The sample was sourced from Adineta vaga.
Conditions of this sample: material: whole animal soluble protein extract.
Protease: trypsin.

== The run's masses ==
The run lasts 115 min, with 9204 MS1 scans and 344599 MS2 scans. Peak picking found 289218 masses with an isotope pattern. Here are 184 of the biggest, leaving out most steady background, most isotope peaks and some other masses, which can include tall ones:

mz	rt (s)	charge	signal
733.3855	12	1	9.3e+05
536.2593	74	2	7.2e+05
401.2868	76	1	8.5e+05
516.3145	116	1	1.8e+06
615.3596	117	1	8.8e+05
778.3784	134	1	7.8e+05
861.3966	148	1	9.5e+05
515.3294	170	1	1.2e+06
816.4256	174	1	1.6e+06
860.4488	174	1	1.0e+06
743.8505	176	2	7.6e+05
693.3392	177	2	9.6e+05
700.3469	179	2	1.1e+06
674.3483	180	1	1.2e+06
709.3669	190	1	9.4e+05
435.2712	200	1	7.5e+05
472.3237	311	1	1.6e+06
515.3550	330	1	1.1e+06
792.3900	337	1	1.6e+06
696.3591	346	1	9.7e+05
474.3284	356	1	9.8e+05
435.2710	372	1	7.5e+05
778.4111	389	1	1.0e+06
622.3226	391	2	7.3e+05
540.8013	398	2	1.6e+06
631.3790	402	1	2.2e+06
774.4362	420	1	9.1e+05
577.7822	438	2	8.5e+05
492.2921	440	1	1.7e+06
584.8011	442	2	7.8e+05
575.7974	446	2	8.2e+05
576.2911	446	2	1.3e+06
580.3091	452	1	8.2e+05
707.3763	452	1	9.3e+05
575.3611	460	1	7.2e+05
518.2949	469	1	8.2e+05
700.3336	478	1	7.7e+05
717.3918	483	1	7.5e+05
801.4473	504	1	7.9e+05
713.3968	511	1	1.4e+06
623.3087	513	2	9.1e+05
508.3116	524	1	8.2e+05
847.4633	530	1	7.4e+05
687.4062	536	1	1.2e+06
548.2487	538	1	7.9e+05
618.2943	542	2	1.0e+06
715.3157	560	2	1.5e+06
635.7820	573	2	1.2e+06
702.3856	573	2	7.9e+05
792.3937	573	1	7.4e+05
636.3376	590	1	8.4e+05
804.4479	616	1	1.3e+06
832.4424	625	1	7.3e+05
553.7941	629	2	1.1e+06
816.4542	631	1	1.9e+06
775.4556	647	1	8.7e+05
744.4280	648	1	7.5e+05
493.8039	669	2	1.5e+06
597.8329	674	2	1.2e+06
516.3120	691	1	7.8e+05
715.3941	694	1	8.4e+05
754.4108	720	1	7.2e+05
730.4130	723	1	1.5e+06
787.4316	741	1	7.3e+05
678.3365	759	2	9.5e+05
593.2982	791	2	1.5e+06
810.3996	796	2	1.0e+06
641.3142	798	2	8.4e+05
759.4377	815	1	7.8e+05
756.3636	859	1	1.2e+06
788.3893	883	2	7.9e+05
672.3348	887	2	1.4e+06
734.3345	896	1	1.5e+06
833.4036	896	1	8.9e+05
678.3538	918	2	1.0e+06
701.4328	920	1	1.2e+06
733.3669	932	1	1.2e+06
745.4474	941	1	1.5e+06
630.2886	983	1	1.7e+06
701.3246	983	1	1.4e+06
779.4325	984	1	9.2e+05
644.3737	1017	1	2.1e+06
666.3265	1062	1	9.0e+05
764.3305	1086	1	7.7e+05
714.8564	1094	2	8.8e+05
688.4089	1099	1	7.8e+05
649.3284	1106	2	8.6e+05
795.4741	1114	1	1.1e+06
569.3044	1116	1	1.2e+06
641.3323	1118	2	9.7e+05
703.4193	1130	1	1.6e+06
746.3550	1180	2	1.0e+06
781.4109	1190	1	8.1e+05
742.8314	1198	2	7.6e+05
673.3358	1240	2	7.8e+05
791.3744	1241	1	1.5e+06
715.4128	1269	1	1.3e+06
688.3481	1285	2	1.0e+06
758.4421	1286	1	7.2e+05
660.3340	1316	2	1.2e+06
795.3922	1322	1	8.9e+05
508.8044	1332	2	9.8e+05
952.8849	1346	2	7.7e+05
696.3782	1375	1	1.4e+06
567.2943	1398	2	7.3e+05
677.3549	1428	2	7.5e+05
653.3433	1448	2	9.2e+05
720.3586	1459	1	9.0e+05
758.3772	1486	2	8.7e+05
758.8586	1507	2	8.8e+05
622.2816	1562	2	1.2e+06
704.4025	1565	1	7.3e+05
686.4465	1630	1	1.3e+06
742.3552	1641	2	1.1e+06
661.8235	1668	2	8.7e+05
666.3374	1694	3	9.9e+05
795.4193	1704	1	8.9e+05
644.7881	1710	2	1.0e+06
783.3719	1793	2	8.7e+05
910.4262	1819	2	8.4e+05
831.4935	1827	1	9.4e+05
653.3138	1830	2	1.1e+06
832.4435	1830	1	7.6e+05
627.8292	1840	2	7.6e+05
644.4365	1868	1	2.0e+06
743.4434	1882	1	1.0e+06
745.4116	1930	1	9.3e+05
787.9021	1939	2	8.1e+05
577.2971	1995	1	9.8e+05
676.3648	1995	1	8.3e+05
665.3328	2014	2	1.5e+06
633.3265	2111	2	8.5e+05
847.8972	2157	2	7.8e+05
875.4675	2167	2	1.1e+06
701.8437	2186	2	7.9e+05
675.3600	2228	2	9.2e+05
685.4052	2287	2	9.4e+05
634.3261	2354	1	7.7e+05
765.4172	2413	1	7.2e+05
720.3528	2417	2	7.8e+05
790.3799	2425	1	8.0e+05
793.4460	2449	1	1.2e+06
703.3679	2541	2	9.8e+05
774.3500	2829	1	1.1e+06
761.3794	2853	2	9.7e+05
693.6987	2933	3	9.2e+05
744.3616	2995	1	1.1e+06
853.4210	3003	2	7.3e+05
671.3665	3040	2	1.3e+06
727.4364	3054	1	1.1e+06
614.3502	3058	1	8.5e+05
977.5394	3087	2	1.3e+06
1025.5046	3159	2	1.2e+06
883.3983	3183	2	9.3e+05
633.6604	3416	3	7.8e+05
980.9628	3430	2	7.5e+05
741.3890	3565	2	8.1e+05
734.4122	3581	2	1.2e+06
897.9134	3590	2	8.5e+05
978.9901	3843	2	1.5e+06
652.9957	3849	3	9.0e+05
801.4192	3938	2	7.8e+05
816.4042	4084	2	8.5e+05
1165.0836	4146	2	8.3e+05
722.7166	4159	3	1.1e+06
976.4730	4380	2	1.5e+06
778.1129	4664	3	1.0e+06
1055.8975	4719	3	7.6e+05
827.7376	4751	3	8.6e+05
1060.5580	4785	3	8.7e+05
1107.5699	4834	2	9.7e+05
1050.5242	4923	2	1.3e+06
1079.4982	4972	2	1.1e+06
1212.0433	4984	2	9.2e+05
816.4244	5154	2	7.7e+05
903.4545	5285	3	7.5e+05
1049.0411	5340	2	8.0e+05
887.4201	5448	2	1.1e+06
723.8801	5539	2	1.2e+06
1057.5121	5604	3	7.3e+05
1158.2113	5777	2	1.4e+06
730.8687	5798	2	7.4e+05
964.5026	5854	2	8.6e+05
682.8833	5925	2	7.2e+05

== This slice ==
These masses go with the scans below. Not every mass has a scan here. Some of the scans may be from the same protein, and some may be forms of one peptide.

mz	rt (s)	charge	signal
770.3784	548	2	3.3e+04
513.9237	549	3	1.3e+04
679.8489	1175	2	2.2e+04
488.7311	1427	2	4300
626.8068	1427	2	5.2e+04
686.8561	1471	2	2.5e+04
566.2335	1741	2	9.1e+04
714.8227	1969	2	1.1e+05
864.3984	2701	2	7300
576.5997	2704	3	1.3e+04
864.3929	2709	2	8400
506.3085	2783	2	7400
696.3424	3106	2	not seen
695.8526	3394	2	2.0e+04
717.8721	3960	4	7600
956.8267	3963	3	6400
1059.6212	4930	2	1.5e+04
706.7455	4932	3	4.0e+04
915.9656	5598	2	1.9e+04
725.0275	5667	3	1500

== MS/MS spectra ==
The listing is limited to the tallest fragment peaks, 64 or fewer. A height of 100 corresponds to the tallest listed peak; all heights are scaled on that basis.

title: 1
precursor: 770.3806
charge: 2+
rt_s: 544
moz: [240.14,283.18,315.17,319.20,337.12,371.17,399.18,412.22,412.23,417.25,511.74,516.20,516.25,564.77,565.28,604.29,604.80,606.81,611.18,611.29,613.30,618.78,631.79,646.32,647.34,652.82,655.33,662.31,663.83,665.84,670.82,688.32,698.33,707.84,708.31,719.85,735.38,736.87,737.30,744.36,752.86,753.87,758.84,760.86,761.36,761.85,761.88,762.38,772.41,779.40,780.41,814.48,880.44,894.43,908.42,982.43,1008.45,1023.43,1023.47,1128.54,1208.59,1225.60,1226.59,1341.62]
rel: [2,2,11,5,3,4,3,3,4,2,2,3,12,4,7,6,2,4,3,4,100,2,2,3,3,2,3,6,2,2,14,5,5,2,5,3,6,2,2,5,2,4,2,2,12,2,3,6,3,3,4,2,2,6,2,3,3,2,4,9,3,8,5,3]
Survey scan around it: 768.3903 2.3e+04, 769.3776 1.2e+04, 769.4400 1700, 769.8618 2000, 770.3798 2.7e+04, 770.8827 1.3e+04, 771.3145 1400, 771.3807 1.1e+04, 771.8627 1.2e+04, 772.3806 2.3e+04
Candidate: AKDPPHDFNAQTAK
Confidence: 99%
Also possible: -
From: Ubiquitin carboxyl-terminal hydrolase (EDS130_LOCUS7175, A0A815RV18, Adineta ricciae)
Peaks accounted for:
b3+	315.17
y3+	319.20
b4+	412.22
b9++	511.74
y9++	516.25
y10++	564.77
y11-H2O++	604.29
b11++	611.29
y11++	613.30
b6+	646.32
b12-H2O++	652.82
y12-NH3++	662.31
y12++	670.82
b13-H2O++	688.32
int. PPHDFN	708.31
b7+	761.36
parent-NH3++	761.88
y7-NH3+	762.38
y7+	779.40
a8+	880.44
y8+	894.43
b8+	908.42
y10+	1128.54
y11-NH3+	1208.59
y11+	1225.60

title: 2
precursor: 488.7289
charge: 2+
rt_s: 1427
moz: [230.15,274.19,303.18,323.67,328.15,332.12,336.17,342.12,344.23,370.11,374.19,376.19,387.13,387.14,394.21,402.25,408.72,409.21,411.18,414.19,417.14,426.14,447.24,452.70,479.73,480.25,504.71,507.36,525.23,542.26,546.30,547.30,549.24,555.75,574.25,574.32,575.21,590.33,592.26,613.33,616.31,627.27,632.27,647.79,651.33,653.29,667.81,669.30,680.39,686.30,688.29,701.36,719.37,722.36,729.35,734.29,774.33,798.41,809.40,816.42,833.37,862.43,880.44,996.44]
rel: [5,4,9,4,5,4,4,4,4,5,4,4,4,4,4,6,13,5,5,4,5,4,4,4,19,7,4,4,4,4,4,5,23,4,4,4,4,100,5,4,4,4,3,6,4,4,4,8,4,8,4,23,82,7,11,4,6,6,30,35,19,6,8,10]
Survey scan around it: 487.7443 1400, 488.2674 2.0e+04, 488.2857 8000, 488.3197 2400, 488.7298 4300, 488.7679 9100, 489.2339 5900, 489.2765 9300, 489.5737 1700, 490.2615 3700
Candidate: C[Carbamidomethyl]PETSQVR
Confidence: 98%
Also possible: -
From: a variant or close relative of Ubiquitin carboxyl-terminal hydrolase (EDS130_LOCUS7175, A0A815RV18, Adineta ricciae)
Peaks accounted for:
y2+	274.19
int. PET	328.15
b3+	387.13
y3+	402.25
y7++	408.72
parent-H2O++	479.73
b5+	575.21
y5+	590.33
y6-H2O+	701.36
y6+	719.37
y7-H2O+	798.41
y7+	816.42

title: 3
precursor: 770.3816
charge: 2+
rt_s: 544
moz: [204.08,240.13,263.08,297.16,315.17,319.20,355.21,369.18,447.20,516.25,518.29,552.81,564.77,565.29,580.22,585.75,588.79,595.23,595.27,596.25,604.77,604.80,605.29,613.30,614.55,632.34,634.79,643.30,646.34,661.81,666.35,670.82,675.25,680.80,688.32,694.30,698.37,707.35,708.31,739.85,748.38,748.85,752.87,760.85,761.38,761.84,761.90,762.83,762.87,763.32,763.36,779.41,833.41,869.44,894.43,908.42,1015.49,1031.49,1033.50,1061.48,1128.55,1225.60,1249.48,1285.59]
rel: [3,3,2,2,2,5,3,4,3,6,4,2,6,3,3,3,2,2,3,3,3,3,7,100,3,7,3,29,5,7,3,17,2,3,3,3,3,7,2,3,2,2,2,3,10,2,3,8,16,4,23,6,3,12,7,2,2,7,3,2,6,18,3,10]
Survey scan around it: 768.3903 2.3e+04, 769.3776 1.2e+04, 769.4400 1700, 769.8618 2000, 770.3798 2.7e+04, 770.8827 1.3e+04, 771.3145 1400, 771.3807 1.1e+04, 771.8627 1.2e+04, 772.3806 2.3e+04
The same precursor as scan 1 and at about the same time. Shared peaks include scan 1's y7+, y8+, y9++, y10+, y10++, y11+, y11++ and y12++.
Candidate: AKDPPHDFNAQTAK
Confidence: 99%
Also possible: -
From: Ubiquitin carboxyl-terminal hydrolase (EDS130_LOCUS7175, A0A815RV18, Adineta ricciae)
Peaks accounted for:
b3-H2O+	297.16
b3+	315.17
y3+	319.20
int. DPPH	447.20
y9++	516.25
y5+	518.29
y10++	564.77
y11-NH3++	604.80
y11++	613.30
y6+	632.34
b6+	646.34
b12++	661.81
y12++	670.82
b13-H2O++	688.32
int. PPHDFN	708.31
parent-H2O++	761.38
y7+	779.41
y8+	894.43
b8+	908.42
y9+	1031.49
y10+	1128.55
y11+	1225.60

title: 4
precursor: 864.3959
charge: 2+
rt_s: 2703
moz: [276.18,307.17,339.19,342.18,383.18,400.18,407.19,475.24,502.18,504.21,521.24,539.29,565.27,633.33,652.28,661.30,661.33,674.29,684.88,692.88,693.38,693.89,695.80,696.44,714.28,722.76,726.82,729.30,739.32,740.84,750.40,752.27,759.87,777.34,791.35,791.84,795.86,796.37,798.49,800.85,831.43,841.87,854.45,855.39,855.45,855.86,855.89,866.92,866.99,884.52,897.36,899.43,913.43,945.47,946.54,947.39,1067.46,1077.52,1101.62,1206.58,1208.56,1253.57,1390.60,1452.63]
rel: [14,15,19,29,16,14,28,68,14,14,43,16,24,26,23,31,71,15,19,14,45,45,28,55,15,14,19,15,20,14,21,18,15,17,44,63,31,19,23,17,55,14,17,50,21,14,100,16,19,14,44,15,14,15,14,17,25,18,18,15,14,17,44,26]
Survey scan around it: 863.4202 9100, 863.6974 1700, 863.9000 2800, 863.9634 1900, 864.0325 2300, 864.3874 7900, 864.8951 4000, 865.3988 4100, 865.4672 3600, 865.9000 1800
Candidate: HLSHWGINMMNMEK
Confidence: 99%
Also possible: -
From: Ubiquitin carboxyl-terminal hydrolase (EDS130_LOCUS7175, A0A815RV18, Adineta ricciae)
Peaks accounted for:
y3+	407.19
b4+	475.24
y4-NH3+	504.21
y4+	521.24
y5+	652.28
b11++	661.30
b5+	661.33
y11++	695.80
b12++	726.82
y12++	739.32
b13++	791.35
b13++ isotope	791.84
y13++	795.86
b7+	831.43
parent-H2O++	855.39
parent-NH3++	855.89
y7+	897.36
b8+	945.47
y9+	1067.46
y10+	1253.57
y11+	1390.60
b12+	1452.63

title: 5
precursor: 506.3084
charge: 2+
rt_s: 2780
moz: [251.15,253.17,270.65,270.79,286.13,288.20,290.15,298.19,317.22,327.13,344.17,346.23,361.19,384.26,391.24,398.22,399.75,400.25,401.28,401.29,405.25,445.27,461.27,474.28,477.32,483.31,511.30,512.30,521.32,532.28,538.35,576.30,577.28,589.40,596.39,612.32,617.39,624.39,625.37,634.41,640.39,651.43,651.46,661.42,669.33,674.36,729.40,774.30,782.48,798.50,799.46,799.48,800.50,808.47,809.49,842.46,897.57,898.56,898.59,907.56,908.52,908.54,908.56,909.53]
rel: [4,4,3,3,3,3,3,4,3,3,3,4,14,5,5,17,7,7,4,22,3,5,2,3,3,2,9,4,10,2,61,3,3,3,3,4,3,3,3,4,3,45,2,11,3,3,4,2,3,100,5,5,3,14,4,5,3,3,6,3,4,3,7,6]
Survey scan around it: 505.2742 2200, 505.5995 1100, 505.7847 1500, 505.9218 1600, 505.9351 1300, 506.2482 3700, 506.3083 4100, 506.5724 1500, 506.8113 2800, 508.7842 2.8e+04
Candidate: NVFLHILR
Confidence: 99%
Also possible: -
From: Ubiquitin carboxyl-terminal hydrolase (EDS130_LOCUS7175, A0A815RV18, Adineta ricciae)
Peaks accounted for:
y2+	288.20
b3+	361.19
y3-NH3+	384.26
y6-NH3++	391.24
int. FLH	398.22
y6++	399.75
y3+	401.29
b4+	474.28
int. LHIL	477.32
y4-NH3+	521.32
y4+	538.35
y5-NH3+	634.41
y5+	651.43
y6+	798.50
y7+	897.57

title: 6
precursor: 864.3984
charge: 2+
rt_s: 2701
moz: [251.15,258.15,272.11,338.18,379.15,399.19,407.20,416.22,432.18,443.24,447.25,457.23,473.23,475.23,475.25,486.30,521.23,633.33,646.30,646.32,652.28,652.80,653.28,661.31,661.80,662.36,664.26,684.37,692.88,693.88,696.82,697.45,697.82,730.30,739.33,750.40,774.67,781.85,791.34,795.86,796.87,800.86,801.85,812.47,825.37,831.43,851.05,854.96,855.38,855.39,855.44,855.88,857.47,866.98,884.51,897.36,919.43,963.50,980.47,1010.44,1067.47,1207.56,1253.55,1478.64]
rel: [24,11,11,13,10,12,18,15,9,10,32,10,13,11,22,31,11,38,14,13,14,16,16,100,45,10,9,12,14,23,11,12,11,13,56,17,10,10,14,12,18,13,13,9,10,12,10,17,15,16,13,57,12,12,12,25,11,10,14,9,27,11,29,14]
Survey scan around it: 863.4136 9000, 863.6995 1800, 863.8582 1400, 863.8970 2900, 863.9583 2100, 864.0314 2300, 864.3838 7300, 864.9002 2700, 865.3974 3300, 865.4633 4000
The same precursor as scan 4 and at about the same time. Shared peaks include scan 4's y3+, y4+, y5+, y7+, y9+, y10+, y12++ and y13++.
Candidate: HLSHWGINMMNMEK
Confidence: 99%
Also possible: -
From: Ubiquitin carboxyl-terminal hydrolase (EDS130_LOCUS7175, A0A815RV18, Adineta ricciae)
Peaks accounted for:
b2+	251.15
y2-H2O+	258.15
b3+	338.18
y3+	407.20
b7++	416.22
a4+	447.25
b4-H2O+	457.23
b8++	473.23
b4+	475.25
y4+	521.23
a5+	633.33
y5+	652.28
b11-NH3++	652.80
b5+	661.31
y12++	739.33
b13++	791.34
y13++	795.86
b7+	831.43
parent-H2O++	855.39
parent-NH3++	855.88
y7+	897.36
y8+	1010.44
y9+	1067.47
b10+	1207.56
y10+	1253.55

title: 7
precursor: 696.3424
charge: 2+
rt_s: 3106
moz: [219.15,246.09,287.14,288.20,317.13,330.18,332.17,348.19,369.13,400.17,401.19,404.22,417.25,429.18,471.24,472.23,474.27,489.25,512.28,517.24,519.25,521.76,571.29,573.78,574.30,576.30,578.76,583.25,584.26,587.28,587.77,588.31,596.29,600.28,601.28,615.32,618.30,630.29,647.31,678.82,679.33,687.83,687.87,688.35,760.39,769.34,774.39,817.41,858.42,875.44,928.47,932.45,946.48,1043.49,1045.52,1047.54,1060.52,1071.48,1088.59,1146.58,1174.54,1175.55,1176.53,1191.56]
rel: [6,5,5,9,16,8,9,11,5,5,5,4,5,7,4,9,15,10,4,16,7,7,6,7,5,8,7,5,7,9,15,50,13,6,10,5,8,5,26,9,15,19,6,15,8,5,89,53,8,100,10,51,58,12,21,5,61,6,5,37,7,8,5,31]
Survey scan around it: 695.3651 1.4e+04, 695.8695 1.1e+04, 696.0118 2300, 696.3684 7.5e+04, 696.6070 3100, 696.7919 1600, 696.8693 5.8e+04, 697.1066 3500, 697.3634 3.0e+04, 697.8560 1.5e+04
Candidate: ALM[Oxidation]NATWNGE[Methyl]VR
Confidence: 60%
Also possible: ALM[Oxidation]NATWNGEVR[Methyl], probability 30%
Too few site-determining ions to place the modification firmly.
From: Ubiquitin carboxyl-terminal hydrolase (EDS130_LOCUS7175, A0A815RV18, Adineta ricciae)
Peaks accounted for, assuming the first:
int. NAT	287.14
b3+	332.17
y3+	417.25
b4-NH3+	429.18
y4+	474.27
a5+	489.25
b5+	517.24
y9-H2O++	521.76
y5-NH3+	571.29
y5+	588.31
b6-H2O+	600.28
b6+	618.30
parent-NH3++	687.83
y6+	774.39
y7-NH3+	858.42
y7+	875.44
y8-H2O+	928.47
y8+	946.48
y9-NH3+	1043.49
y9+	1060.52

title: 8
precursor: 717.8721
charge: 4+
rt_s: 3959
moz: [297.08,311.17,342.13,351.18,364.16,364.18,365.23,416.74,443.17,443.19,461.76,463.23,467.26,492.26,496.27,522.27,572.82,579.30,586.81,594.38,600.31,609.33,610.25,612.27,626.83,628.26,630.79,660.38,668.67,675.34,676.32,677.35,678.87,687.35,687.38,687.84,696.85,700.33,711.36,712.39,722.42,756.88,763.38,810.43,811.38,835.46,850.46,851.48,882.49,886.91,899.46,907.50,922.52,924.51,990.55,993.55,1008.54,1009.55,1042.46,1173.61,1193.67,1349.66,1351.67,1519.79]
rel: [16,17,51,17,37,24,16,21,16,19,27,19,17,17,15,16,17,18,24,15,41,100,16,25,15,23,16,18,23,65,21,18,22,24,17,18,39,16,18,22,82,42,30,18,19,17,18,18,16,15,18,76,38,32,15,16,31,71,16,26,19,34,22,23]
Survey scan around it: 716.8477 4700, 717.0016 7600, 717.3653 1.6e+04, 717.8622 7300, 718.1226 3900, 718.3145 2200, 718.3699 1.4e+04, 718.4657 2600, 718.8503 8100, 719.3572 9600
Candidate: YSIYVHPNVVIAYPDETGQLPEHVK
Confidence: 90%
Also possible: -
From: a variant or close relative of Ubiquitin carboxyl-terminal hydrolase (EDS130_LOCUS7175, A0A815RV18, Adineta ricciae)
Peaks accounted for:
int. PNV	311.17
int. PDE	342.13
b3+	364.18
y3-H2O+	365.23
y7-H2O++	416.74
int. PEHV	463.23
y9-NH3++	496.27
b10++	586.81
y5+	609.33
int. PDETGQ	628.26
y12++	675.34
b12++	678.87
y6+	722.42
y13++	756.88
b6+	763.38
y7+	850.46
y8+	907.50
y9-H2O+	990.55
y9+	1008.54
y12+	1349.66
b13+	1519.79

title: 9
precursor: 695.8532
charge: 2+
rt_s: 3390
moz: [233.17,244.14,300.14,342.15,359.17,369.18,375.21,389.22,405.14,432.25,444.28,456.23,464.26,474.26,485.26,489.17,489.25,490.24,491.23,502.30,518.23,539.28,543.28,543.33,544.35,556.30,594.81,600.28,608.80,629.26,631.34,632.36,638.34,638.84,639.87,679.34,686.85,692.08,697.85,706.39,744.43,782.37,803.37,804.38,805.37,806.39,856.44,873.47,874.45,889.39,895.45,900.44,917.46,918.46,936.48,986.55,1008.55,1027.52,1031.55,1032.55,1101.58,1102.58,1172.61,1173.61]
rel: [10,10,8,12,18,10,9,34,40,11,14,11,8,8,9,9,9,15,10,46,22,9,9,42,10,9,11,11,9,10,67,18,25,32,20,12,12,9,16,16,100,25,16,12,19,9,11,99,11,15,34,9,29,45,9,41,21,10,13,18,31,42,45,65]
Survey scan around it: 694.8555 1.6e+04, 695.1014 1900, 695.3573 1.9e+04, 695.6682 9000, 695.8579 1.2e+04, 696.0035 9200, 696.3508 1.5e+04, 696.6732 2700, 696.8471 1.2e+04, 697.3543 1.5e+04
Candidate: SMADLEIEINQK
Confidence: 50%
Also possible: SMADLEIELNQK, probability 50%
Mass alone cannot separate the I and L versions.
From: Ubiquitin carboxyl-terminal hydrolase (EDS130_LOCUS7175, A0A815RV18, Adineta ricciae)
Peaks accounted for, assuming the first:
y3+	389.22
b4+	405.14
int. LEIE	485.26
y4+	502.30
b5+	518.23
b6-H2O+	629.26
y5+	631.34
y6+	744.43
y7-NH3+	856.44
y7+	873.47
b8+	889.39
y8+	986.55
y9+	1101.58
y9+ isotope	1102.58
y10+	1172.61
y10+ isotope	1173.61

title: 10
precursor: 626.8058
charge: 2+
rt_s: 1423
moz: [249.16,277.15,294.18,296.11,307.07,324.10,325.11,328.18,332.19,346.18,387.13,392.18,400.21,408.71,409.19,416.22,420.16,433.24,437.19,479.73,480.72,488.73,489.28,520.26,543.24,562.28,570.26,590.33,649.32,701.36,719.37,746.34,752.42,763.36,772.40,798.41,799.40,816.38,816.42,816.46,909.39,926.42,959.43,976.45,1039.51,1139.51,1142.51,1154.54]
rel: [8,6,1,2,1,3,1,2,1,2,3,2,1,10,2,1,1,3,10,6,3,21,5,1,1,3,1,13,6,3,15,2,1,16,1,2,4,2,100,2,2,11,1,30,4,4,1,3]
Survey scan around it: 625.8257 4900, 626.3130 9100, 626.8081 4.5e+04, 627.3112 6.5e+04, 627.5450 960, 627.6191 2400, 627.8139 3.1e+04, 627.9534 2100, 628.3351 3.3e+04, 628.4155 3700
Relative to scan 2, the neutral mass is about 276.15 Da heavier. The two peak together, so the shorter may have broken off the longer in the ion source. Shared peaks include scan 2's y5+, y6+, y7+ and y7++.
Candidate: IYC[Carbamidomethyl]PETSQVR
Confidence: 99%
Also possible: -
From: a variant or close relative of Ubiquitin carboxyl-terminal hydrolase (EDS130_LOCUS7175, A0A815RV18, Adineta ricciae)
Peaks accounted for:
a2+	249.16
b2+	277.15
int. YC[Carbamidomethyl]-CO	296.11
int. YC[Carbamidomethyl]	324.10
int. C[Carbamidomethyl]PE	387.13
y7++	408.71
a3+	409.19
int. TSQV	416.22
b3+	437.19
y8-H2O++	479.73
y8++	488.73
y4+	489.28
int. PETSQ	543.24
y9++	570.26
y5+	590.33
y6-H2O+	701.36
y6+	719.37
y7-H2O+	798.41
y7-NH3+	799.40
y7+	816.42
y8-NH3+	959.43
y8+	976.45
y9+	1139.51

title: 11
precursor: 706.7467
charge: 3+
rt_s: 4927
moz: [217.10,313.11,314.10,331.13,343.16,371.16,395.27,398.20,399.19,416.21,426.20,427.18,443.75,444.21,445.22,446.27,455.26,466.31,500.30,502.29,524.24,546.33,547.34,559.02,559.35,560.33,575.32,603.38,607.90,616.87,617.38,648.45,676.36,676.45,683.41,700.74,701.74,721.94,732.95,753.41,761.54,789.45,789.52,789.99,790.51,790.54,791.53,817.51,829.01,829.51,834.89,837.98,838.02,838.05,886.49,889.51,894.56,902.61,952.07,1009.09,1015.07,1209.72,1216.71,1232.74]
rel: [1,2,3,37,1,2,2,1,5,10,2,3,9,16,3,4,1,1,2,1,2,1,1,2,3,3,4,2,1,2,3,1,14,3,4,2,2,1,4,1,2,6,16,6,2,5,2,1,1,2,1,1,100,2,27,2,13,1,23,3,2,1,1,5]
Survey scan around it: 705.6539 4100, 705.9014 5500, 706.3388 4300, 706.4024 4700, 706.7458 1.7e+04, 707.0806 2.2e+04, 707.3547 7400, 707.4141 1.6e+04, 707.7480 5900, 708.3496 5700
Candidate: TNDLPIVRPIIPLTQ[Deamidated]SIAR
Confidence: 99%
Also possible: -
From: a variant or close relative of Ubiquitin carboxyl-terminal hydrolase (EDS130_LOCUS7175, A0A815RV18, Adineta ricciae)
Peaks accounted for:
b3-H2O+	313.11
b3-NH3+	314.10
b3+	331.13
int. NDL	343.16
a4+	416.21
b4-H2O+	426.20
b4-NH3+	427.18
y8++	443.75
b4+	444.21
y4+	446.27
b8++	455.26
int. PIVR	466.31
y9++	500.30
b5-NH3+	524.24
b10++	560.33
y5+	575.32
b11++	616.87
b11++ isotope	617.38
y6+	676.36
int. PIVRPI	676.45
y12++	683.41
parent-H2O+++	700.74
b13++	721.94
y13++	732.95
b7+	753.41
y7+	789.45
y15-H2O++	829.01
y15-NH3++	829.51
y15++	838.02
y8+	886.49
y16++	894.56
y17++	952.07
y18++	1009.09
y11+	1209.72
b11+	1232.74

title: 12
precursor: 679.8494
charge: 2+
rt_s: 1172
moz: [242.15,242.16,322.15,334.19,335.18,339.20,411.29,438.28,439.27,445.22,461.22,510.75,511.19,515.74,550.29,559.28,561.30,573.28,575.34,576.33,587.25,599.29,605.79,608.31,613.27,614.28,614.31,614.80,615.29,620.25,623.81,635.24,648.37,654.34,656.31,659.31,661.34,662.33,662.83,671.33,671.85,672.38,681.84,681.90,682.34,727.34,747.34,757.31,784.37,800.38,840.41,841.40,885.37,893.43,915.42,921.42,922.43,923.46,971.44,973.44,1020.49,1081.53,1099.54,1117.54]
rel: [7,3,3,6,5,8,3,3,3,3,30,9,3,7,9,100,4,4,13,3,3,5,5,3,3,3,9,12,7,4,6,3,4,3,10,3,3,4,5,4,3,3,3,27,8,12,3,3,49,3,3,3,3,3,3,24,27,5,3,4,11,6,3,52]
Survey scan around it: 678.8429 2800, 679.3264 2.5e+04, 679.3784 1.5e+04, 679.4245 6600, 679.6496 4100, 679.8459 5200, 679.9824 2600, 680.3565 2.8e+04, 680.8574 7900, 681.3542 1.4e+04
Candidate: LQPVHGAGYTGMK
Confidence: 99%
Also possible: -
From: Ubiquitin carboxyl-terminal hydrolase (EDS130_LOCUS7175, A0A815RV18, Adineta ricciae)
Peaks accounted for:
b2+	242.15
int. PVH	334.19
y3+	335.18
b3+	339.20
b4+	438.28
y9++	461.22
y10++	510.75
y11++	559.28
b5+	575.34
y5+	599.29
y12-H2O++	614.31
y12-NH3++	614.80
y6+	656.31
parent-NH3++	671.33
y7+	727.34
y8+	784.37
y9+	921.42
y9+ isotope	922.43
b9+	923.46
y10+	1020.49
b11+	1081.53
y11-H2O+	1099.54
y11+	1117.54

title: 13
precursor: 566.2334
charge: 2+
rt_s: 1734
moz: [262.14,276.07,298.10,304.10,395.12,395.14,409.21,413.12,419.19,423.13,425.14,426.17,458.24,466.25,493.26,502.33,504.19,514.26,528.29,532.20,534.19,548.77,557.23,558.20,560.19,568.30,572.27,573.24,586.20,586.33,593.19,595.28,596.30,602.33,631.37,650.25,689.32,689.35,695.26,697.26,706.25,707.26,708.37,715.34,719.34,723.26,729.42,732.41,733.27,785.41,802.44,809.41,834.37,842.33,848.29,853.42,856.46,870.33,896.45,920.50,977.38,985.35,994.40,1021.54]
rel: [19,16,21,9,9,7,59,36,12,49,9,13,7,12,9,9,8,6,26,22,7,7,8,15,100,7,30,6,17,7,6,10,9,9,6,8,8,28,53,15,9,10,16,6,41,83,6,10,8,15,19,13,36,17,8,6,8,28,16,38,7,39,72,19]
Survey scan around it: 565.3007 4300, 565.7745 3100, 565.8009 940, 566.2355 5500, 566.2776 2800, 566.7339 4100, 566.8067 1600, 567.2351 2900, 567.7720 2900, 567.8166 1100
Candidate: HC[Carbamidomethyl]DFYFDK
Confidence: 99%
Also possible: -
From: Ubiquitin carboxyl-terminal hydrolase (EDS130_LOCUS7175, A0A815RV18, Adineta ricciae)
Peaks accounted for:
y2+	262.14
int. C[Carbamidomethyl]D	276.07
b2+	298.10
b3-H2O+	395.12
y3+	409.21
b3+	413.12
int. C[Carbamidomethyl]DF	423.13
int. DFY	426.17
a4+	532.20
parent-H2O++	557.23
b4+	560.19
y4+	572.27
int. DFYF	573.24
a5+	695.26
y5+	719.34
b5+	723.26
y6+	834.37
a6+	842.33
b6+	870.33
y7-NH3+	977.38
b7+	985.35
y7+	994.40

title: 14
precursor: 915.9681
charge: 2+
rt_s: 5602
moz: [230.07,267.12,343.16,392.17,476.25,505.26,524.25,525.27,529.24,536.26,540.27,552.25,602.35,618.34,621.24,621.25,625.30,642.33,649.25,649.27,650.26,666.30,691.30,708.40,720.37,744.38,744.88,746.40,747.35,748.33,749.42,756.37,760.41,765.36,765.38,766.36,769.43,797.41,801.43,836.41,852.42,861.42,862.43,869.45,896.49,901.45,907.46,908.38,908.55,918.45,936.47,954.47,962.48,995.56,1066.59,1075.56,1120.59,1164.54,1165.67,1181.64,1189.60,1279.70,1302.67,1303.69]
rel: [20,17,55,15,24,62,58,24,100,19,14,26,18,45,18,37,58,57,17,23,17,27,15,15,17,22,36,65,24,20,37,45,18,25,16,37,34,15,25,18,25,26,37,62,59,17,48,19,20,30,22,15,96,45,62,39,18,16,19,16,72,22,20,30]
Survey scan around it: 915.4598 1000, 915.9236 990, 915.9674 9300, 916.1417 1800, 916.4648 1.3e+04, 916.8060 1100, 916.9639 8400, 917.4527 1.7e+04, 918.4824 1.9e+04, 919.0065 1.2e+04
Candidate: DNLWLNLTDGAILC[Carbamidomethyl]GR
Confidence: 99%
Also possible: -
From: Ubiquitin carboxyl-terminal hydrolase (EDS130_LOCUS7175, A0A815RV18, Adineta ricciae)
Peaks accounted for:
b2+	230.07
b3+	343.16
y3+	392.17
y4+	505.26
b4+	529.24
y5+	618.34
b5-NH3+	625.30
b5+	642.33
y13++	744.88
y7+	746.40
b6+	756.37
y14++	801.43
b7-NH3+	852.42
y8+	861.42
b7+	869.45
parent-NH3++	907.46
y9+	962.48
y10+	1075.56
y11+	1189.60

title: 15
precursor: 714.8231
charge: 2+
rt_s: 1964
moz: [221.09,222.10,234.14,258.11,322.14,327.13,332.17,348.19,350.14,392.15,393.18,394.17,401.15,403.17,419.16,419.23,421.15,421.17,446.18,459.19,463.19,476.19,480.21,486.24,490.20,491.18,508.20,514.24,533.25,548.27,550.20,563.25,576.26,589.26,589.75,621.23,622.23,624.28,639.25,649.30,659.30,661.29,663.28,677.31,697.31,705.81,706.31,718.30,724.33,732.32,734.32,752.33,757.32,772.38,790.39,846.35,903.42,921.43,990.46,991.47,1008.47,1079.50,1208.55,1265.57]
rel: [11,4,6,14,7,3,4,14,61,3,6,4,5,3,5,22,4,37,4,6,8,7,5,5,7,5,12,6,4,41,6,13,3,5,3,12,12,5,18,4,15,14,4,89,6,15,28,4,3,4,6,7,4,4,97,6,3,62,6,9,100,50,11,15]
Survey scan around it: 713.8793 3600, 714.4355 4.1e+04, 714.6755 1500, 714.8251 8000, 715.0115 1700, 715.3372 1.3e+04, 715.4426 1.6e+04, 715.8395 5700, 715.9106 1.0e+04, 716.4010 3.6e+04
Candidate: YGEASMIEEANSK
Confidence: 99%
Also possible: -
From: Ubiquitin carboxyl-terminal hydrolase (EDS130_LOCUS7175, A0A815RV18, Adineta ricciae)
Peaks accounted for:
b2+	221.09
y2+	234.14
int. GEA	258.11
a3+	322.14
int. SMI	332.17
y3+	348.19
b3+	350.14
a4+	393.18
b4-H2O+	403.17
int. EASM	419.16
y4+	419.23
b4+	421.17
a5+	480.21
b5-H2O+	490.20
b5+	508.20
y5+	548.27
b6-H2O+	621.23
y12-H2O++	624.28
b6+	639.25
y6-H2O+	659.30
y6+	677.31
parent-H2O++	705.81
parent-NH3++	706.31
b7-H2O+	734.32
b7+	752.33
y7-H2O+	772.38
y7+	790.39
y8-H2O+	903.42
y8+	921.43
y9-H2O+	990.46
y9+	1008.47
y10+	1079.50
y11+	1208.55
y12+	1265.57

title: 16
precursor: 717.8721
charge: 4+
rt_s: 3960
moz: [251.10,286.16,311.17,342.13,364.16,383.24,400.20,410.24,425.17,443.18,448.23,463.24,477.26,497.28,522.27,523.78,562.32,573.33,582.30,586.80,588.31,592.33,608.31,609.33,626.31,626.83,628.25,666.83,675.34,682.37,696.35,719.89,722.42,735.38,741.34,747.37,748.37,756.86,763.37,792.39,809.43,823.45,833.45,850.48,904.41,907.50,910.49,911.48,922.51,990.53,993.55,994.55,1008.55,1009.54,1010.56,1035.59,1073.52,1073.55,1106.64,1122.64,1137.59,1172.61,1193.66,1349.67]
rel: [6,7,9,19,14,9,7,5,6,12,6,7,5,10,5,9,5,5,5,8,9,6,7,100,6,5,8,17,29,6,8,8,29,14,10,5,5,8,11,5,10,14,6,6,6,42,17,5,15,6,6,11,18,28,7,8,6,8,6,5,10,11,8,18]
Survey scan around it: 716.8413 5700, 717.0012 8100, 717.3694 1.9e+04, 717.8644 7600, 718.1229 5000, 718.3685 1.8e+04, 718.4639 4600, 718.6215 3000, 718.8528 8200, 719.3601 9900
The same precursor as scan 8 and at about the same time. Shared peaks include scan 8's y5+, y6+, y7+, y8+, y9+, y12+, y12++ and y13++.
Candidate: YSIYVHPNVVIAYPDETGQLPEHVK
Confidence: 99%
Also possible: -
From: a variant or close relative of Ubiquitin carboxyl-terminal hydrolase (EDS130_LOCUS7175, A0A815RV18, Adineta ricciae)
Peaks accounted for:
b2+	251.10
int. PNV	311.17
int. PDE	342.13
int. PEH	364.16
y3+	383.24
int. VHPN	448.23
b10++	586.80
b5-H2O+	608.31
y5+	609.33
int. PDETGQ	628.25
y12++	675.34
y6+	722.42
a6+	735.38
y13++	756.86
b6+	763.37
y14++	792.39
y7-NH3+	833.45
y7+	850.48
y8+	907.50
y9-H2O+	990.53
y9+	1008.55
b9+	1073.55
y10+	1137.59
b10+	1172.61
y12+	1349.67

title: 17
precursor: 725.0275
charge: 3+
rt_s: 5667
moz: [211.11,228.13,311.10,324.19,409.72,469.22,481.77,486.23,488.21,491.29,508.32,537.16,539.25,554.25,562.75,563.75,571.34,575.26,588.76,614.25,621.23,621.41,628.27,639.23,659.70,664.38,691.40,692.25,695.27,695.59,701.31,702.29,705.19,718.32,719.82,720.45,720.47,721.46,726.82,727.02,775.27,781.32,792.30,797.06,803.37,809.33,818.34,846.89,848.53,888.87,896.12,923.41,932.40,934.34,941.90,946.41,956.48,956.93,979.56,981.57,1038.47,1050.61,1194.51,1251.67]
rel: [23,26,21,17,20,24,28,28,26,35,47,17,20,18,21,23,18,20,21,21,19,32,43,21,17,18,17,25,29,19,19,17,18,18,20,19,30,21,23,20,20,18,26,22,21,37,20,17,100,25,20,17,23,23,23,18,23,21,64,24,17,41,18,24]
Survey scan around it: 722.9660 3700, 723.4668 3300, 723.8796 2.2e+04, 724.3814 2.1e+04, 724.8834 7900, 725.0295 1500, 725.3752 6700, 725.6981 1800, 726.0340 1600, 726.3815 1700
Candidate: NLGNSC[Carbamidomethyl]YLNSAMQVLFTIK
Confidence: 99%
Also possible: -
From: Ubiquitin carboxyl-terminal hydrolase (EDS130_LOCUS7175, A0A815RV18, Adineta ricciae)
Peaks accounted for:
b2-NH3+	211.11
b2+	228.13
y8-NH3++	481.77
b5+	486.23
y4-NH3+	491.29
y4+	508.32
y5+	621.41
y6+	720.47
b7-NH3+	792.30
b7+	809.33
y7+	848.53
y8+	979.56
y9+	1050.61
b11+	1194.51
y11+	1251.67

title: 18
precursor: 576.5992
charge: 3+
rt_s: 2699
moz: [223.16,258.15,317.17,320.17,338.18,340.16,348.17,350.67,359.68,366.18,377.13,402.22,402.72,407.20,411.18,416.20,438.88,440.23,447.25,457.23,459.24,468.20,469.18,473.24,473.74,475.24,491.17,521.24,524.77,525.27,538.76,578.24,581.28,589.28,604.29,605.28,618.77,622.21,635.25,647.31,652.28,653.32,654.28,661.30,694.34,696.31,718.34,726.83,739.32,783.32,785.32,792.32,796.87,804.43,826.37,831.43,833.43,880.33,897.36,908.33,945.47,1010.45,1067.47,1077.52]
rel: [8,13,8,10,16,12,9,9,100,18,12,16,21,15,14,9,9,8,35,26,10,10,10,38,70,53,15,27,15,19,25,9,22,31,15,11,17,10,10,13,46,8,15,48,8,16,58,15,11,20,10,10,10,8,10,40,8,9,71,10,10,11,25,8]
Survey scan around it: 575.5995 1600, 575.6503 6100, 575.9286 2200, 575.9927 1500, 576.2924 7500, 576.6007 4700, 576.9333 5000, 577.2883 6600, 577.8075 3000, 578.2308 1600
Same neutral mass as scan 4, at another charge and at about the same time. Recurring here: scan 4's b11++, b12++, y3+, y4+, y5+, y7+, y9+ and y12++.
Candidate: HLSHWGINMMNMEK
Confidence: 99%
Also possible: -
From: Ubiquitin carboxyl-terminal hydrolase (EDS130_LOCUS7175, A0A815RV18, Adineta ricciae)
Peaks accounted for:
a2+	223.16
y2-H2O+	258.15
b3-H2O+	320.17
b3+	338.18
b6-H2O++	350.67
b6++	359.68
int. NMM	377.13
y3+	407.20
int. SHW	411.18
a4+	447.25
b4-H2O+	457.23
int. SHWG	468.20
b8++	473.24
b4+	475.24
int. NMMN	491.17
y4+	521.24
b9++	538.76
b10++	604.29
y10-NH3++	618.77
y5-NH3+	635.25
y5+	652.28
b11++	661.30
b6+	718.34
b12++	726.83
y12++	739.32
y6+	783.32
b7+	831.43
y7-NH3+	880.33
y7+	897.36
b8+	945.47
y8+	1010.45
y9+	1067.47

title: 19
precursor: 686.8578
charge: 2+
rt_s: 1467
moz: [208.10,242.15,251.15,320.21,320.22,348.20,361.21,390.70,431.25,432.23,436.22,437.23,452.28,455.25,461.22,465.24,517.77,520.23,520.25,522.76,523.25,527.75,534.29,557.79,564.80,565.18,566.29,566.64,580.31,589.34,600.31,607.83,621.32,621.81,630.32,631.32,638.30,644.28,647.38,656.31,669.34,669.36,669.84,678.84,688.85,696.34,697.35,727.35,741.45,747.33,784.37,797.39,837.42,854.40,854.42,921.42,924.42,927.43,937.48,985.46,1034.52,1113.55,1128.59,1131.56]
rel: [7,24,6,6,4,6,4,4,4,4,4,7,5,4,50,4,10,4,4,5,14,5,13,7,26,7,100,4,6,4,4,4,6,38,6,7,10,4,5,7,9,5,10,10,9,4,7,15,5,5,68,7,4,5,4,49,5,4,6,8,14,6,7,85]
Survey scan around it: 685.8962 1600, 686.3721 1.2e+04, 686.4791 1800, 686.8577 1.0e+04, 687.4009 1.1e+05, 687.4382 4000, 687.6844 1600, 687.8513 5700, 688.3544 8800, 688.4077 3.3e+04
Candidate: LQPLHGAGYTGMK
Confidence: 99%
Also possible: -
From: a variant or close relative of Ubiquitin carboxyl-terminal hydrolase (EDS130_LOCUS7175, A0A815RV18, Adineta ricciae)
Peaks accounted for:
b2+	242.15
int. LH	251.15
int. PLH	348.20
y4+	436.22
b4+	452.28
y9++	461.22
y10++	517.77
y11++	566.29
b5+	589.34
y12-NH3++	621.81
y12++	630.32
y6-H2O+	638.30
y6+	656.31
y7+	727.35
y8+	784.37
y9+	921.42
b9+	937.48
y10+	1034.52
y11-H2O+	1113.55
y11+	1131.56

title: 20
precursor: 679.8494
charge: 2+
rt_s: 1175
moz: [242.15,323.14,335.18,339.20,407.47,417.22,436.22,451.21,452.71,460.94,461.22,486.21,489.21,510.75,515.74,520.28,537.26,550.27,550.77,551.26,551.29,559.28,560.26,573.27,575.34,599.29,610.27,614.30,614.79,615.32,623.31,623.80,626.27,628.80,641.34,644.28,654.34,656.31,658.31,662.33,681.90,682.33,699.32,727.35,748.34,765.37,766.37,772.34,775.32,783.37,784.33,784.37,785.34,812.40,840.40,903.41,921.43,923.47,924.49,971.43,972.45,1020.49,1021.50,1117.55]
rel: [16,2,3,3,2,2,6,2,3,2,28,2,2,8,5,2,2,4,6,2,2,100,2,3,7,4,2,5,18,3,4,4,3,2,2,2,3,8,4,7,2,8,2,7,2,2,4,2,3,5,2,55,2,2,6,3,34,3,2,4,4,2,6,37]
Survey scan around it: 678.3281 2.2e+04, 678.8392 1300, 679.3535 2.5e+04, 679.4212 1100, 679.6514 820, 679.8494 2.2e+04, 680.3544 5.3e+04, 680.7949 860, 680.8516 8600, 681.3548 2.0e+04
Same precursor as scan 12 and at about the same time. Shared peaks include scan 12's y7+, y8+, y9+, y9++, y10+, y10++, y11+ and y11++.
Candidate: LQPVHGAGYTGMK
Confidence: 99%
Also possible: -
From: Ubiquitin carboxyl-terminal hydrolase (EDS130_LOCUS7175, A0A815RV18, Adineta ricciae)
Peaks accounted for:
b2+	242.15
y3+	335.18
b3+	339.20
y4+	436.22
y9++	461.22
y10++	510.75
y11-H2O++	550.27
y11++	559.28
b5+	575.34
y5+	599.29
y12-NH3++	614.79
y12++	623.31
y6+	656.31
y7+	727.35
y8+	784.37
y9-H2O+	903.41
y9+	921.43
b9+	923.47
y10+	1020.49
y11+	1117.55

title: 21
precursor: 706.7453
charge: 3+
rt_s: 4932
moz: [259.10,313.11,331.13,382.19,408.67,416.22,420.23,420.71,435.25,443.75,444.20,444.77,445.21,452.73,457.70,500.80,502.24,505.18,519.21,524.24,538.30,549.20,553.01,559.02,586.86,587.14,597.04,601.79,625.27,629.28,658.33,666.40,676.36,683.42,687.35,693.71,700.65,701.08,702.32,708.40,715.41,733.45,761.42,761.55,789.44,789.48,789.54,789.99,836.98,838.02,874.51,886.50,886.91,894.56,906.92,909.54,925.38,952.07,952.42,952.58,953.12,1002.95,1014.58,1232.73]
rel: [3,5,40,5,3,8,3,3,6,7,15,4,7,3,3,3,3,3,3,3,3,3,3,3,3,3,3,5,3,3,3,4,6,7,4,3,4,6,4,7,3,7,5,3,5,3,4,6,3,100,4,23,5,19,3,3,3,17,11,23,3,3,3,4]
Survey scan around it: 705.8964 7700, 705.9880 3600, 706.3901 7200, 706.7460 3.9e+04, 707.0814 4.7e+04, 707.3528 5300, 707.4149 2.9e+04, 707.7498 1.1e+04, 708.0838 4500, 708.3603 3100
The same precursor as scan 11 and at about the same time. The peaks in common include scan 11's y6+, y7+, y8+, y8++, y12++, y15++, y16++ and y17++.
Candidate: TNDLPIVRPIIPLTQ[Deamidated]SIAR
Confidence: 95%
Also possible: -
From: a variant or close relative of Ubiquitin carboxyl-terminal hydrolase (EDS130_LOCUS7175, A0A815RV18, Adineta ricciae)
Peaks accounted for:
b3-H2O+	313.11
b3+	331.13
a4+	416.22
y8++	443.75
b4+	444.20
b5-NH3+	524.24
y6+	676.36
y12++	683.42
parent-NH3+++	701.08
y7+	789.44
y14++	789.48
b15++	836.98
y15++	838.02
y8+	886.50
y16++	894.56
y17++	952.07
y17++ isotope	952.58
b11+	1232.73

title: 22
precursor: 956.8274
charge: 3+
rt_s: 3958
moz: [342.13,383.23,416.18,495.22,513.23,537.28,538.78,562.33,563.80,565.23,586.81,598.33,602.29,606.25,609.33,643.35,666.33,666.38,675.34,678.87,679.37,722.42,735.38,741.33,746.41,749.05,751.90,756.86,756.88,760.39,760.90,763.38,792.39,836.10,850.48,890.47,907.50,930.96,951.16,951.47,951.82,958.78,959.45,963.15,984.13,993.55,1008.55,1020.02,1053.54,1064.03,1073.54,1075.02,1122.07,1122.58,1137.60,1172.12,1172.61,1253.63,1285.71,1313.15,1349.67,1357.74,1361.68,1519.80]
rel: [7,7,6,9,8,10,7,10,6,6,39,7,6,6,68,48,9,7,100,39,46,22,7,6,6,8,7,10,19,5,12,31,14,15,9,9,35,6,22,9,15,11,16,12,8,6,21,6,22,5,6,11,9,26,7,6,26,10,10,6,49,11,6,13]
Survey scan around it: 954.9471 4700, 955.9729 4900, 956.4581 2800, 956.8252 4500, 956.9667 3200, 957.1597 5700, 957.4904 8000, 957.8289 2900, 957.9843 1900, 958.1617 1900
The same neutral mass as scan 8, at another charge and at about the same time. Shared peaks include that scan's b13+, y5+, y6+, y8+, y9+, y12+, y12++ and y13++.
Candidate: YSIYVHPNVVIAYPDETGQLPEHVK
Confidence: 99%
Also possible: -
From: a variant or close relative of Ubiquitin carboxyl-terminal hydrolase (EDS130_LOCUS7175, A0A815RV18, Adineta ricciae)
Peaks accounted for:
int. PDE	342.13
y3+	383.23
int. ETGQ	416.18
b9++	537.28
b10++	586.81
y5+	609.33
b11++	643.35
y12-H2O++	666.33
y12++	675.34
b12++	678.87
b12++ isotope	679.37
y6+	722.42
a6+	735.38
b13-NH3++	751.90
y13++	756.88
b13++	760.39
b6+	763.38
y14++	792.39
y7+	850.48
y8-NH3+	890.47
y8+	907.50
b16++	930.96
parent-NH3+++	951.16
y9+	1008.55
y19++	1053.54
b9+	1073.54
y20++	1122.07
y10+	1137.60
b10+	1172.61
b11+	1285.71
y12+	1349.67
b24++	1361.68
b13+	1519.80

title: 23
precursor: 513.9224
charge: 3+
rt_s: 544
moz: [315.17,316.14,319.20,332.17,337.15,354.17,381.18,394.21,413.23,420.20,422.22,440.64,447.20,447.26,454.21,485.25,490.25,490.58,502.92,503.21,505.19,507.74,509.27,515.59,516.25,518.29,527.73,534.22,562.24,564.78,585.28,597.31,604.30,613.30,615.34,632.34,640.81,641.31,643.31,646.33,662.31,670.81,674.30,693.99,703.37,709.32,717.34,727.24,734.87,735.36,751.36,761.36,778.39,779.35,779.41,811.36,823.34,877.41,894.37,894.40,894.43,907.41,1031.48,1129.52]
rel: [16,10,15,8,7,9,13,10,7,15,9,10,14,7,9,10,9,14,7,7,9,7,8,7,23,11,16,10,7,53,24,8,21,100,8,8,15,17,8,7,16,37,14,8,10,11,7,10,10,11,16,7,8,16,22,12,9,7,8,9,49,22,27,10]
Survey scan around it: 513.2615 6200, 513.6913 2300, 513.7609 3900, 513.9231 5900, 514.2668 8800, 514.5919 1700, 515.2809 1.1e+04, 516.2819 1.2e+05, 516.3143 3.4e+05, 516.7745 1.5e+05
The same neutral mass as scan 1, at another charge and at about the same time. Recurring here: that scan's b7+, y3+, y7+, y8+, y9++, y10++, y11++ and y12++.
Candidate: AKDPPHDFNAQTAK
Confidence: 99%
Also possible: -
From: Ubiquitin carboxyl-terminal hydrolase (EDS130_LOCUS7175, A0A815RV18, Adineta ricciae)
Peaks accounted for:
b3+	315.17
y3+	319.20
int. PPH	332.17
b7++	381.18
b4-H2O+	394.21
int. DPPH	447.20
y4+	447.26
y13+++	490.25
y13+++ isotope	490.58
y9-NH3++	507.74
b5+	509.27
y9++	516.25
y5+	518.29
y10++	564.78
y11-H2O++	604.30
y11++	613.30
y6+	632.34
b6+	646.33
y12-NH3++	662.31
y12++	670.81
y13++	734.87
b7+	761.36
y7+	779.41
y8-NH3+	877.41
y8+	894.43
y9+	1031.48

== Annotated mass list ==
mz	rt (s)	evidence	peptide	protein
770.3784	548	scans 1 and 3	AKDPPHDFNAQTAK	Ubiquitin carboxyl-terminal hydrolase (A0A815RV18)
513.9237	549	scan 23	AKDPPHDFNAQTAK	Ubiquitin carboxyl-terminal hydrolase (A0A815RV18)
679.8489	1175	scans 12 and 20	LQPVHGAGYTGMK	Ubiquitin carboxyl-terminal hydrolase (A0A815RV18)
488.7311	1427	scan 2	C[Carbamidomethyl]PETSQVR	a variant or close relative of Ubiquitin carboxyl-terminal hydrolase (A0A815RV18)
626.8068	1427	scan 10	IYC[Carbamidomethyl]PETSQVR	a variant or close relative of Ubiquitin carboxyl-terminal hydrolase (A0A815RV18)
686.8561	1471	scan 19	LQPLHGAGYTGMK	a variant or close relative of Ubiquitin carboxyl-terminal hydrolase (A0A815RV18)
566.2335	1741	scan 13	HC[Carbamidomethyl]DFYFDK	Ubiquitin carboxyl-terminal hydrolase (A0A815RV18)
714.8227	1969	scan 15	YGEASMIEEANSK	Ubiquitin carboxyl-terminal hydrolase (A0A815RV18)
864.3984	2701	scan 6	HLSHWGINMMNMEK	Ubiquitin carboxyl-terminal hydrolase (A0A815RV18)
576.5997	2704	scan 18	HLSHWGINMMNMEK	Ubiquitin carboxyl-terminal hydrolase (A0A815RV18)
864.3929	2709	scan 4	HLSHWGINMMNMEK	Ubiquitin carboxyl-terminal hydrolase (A0A815RV18)
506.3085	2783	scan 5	NVFLHILR	Ubiquitin carboxyl-terminal hydrolase (A0A815RV18)
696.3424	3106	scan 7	ALM[Oxidation]NATWNGE[Methyl]VR (site uncertain)	Ubiquitin carboxyl-terminal hydrolase (A0A815RV18)
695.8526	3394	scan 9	SMADLEIEINQK (I or L uncertain)	Ubiquitin carboxyl-terminal hydrolase (A0A815RV18)
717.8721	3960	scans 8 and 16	YSIYVHPNVVIAYPDETGQLPEHVK	a variant or close relative of Ubiquitin carboxyl-terminal hydrolase (A0A815RV18)
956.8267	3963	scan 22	YSIYVHPNVVIAYPDETGQLPEHVK	a variant or close relative of Ubiquitin carboxyl-terminal hydrolase (A0A815RV18)
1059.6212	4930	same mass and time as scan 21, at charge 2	TNDLPIVRPIIPLTQ[Deamidated]SIAR	a variant or close relative of Ubiquitin carboxyl-terminal hydrolase (A0A815RV18)
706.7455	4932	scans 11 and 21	TNDLPIVRPIIPLTQ[Deamidated]SIAR	a variant or close relative of Ubiquitin carboxyl-terminal hydrolase (A0A815RV18)
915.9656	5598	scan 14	DNLWLNLTDGAILC[Carbamidomethyl]GR	Ubiquitin carboxyl-terminal hydrolase (A0A815RV18)
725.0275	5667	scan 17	NLGNSC[Carbamidomethyl]YLNSAMQVLFTIK	Ubiquitin carboxyl-terminal hydrolase (A0A815RV18)

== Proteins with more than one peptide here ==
- Scans 1, 2, 3, 4, 5, 6, 7, 8, 9, 10, 11, 12, 13, 14, 15, 16, 17, 18, 19, 20, 21, 22 and 23: 15 peptides of Ubiquitin carboxyl-terminal hydrolase (EDS130_LOCUS7175, A0A815RV18, Adineta ricciae) or of its close relatives.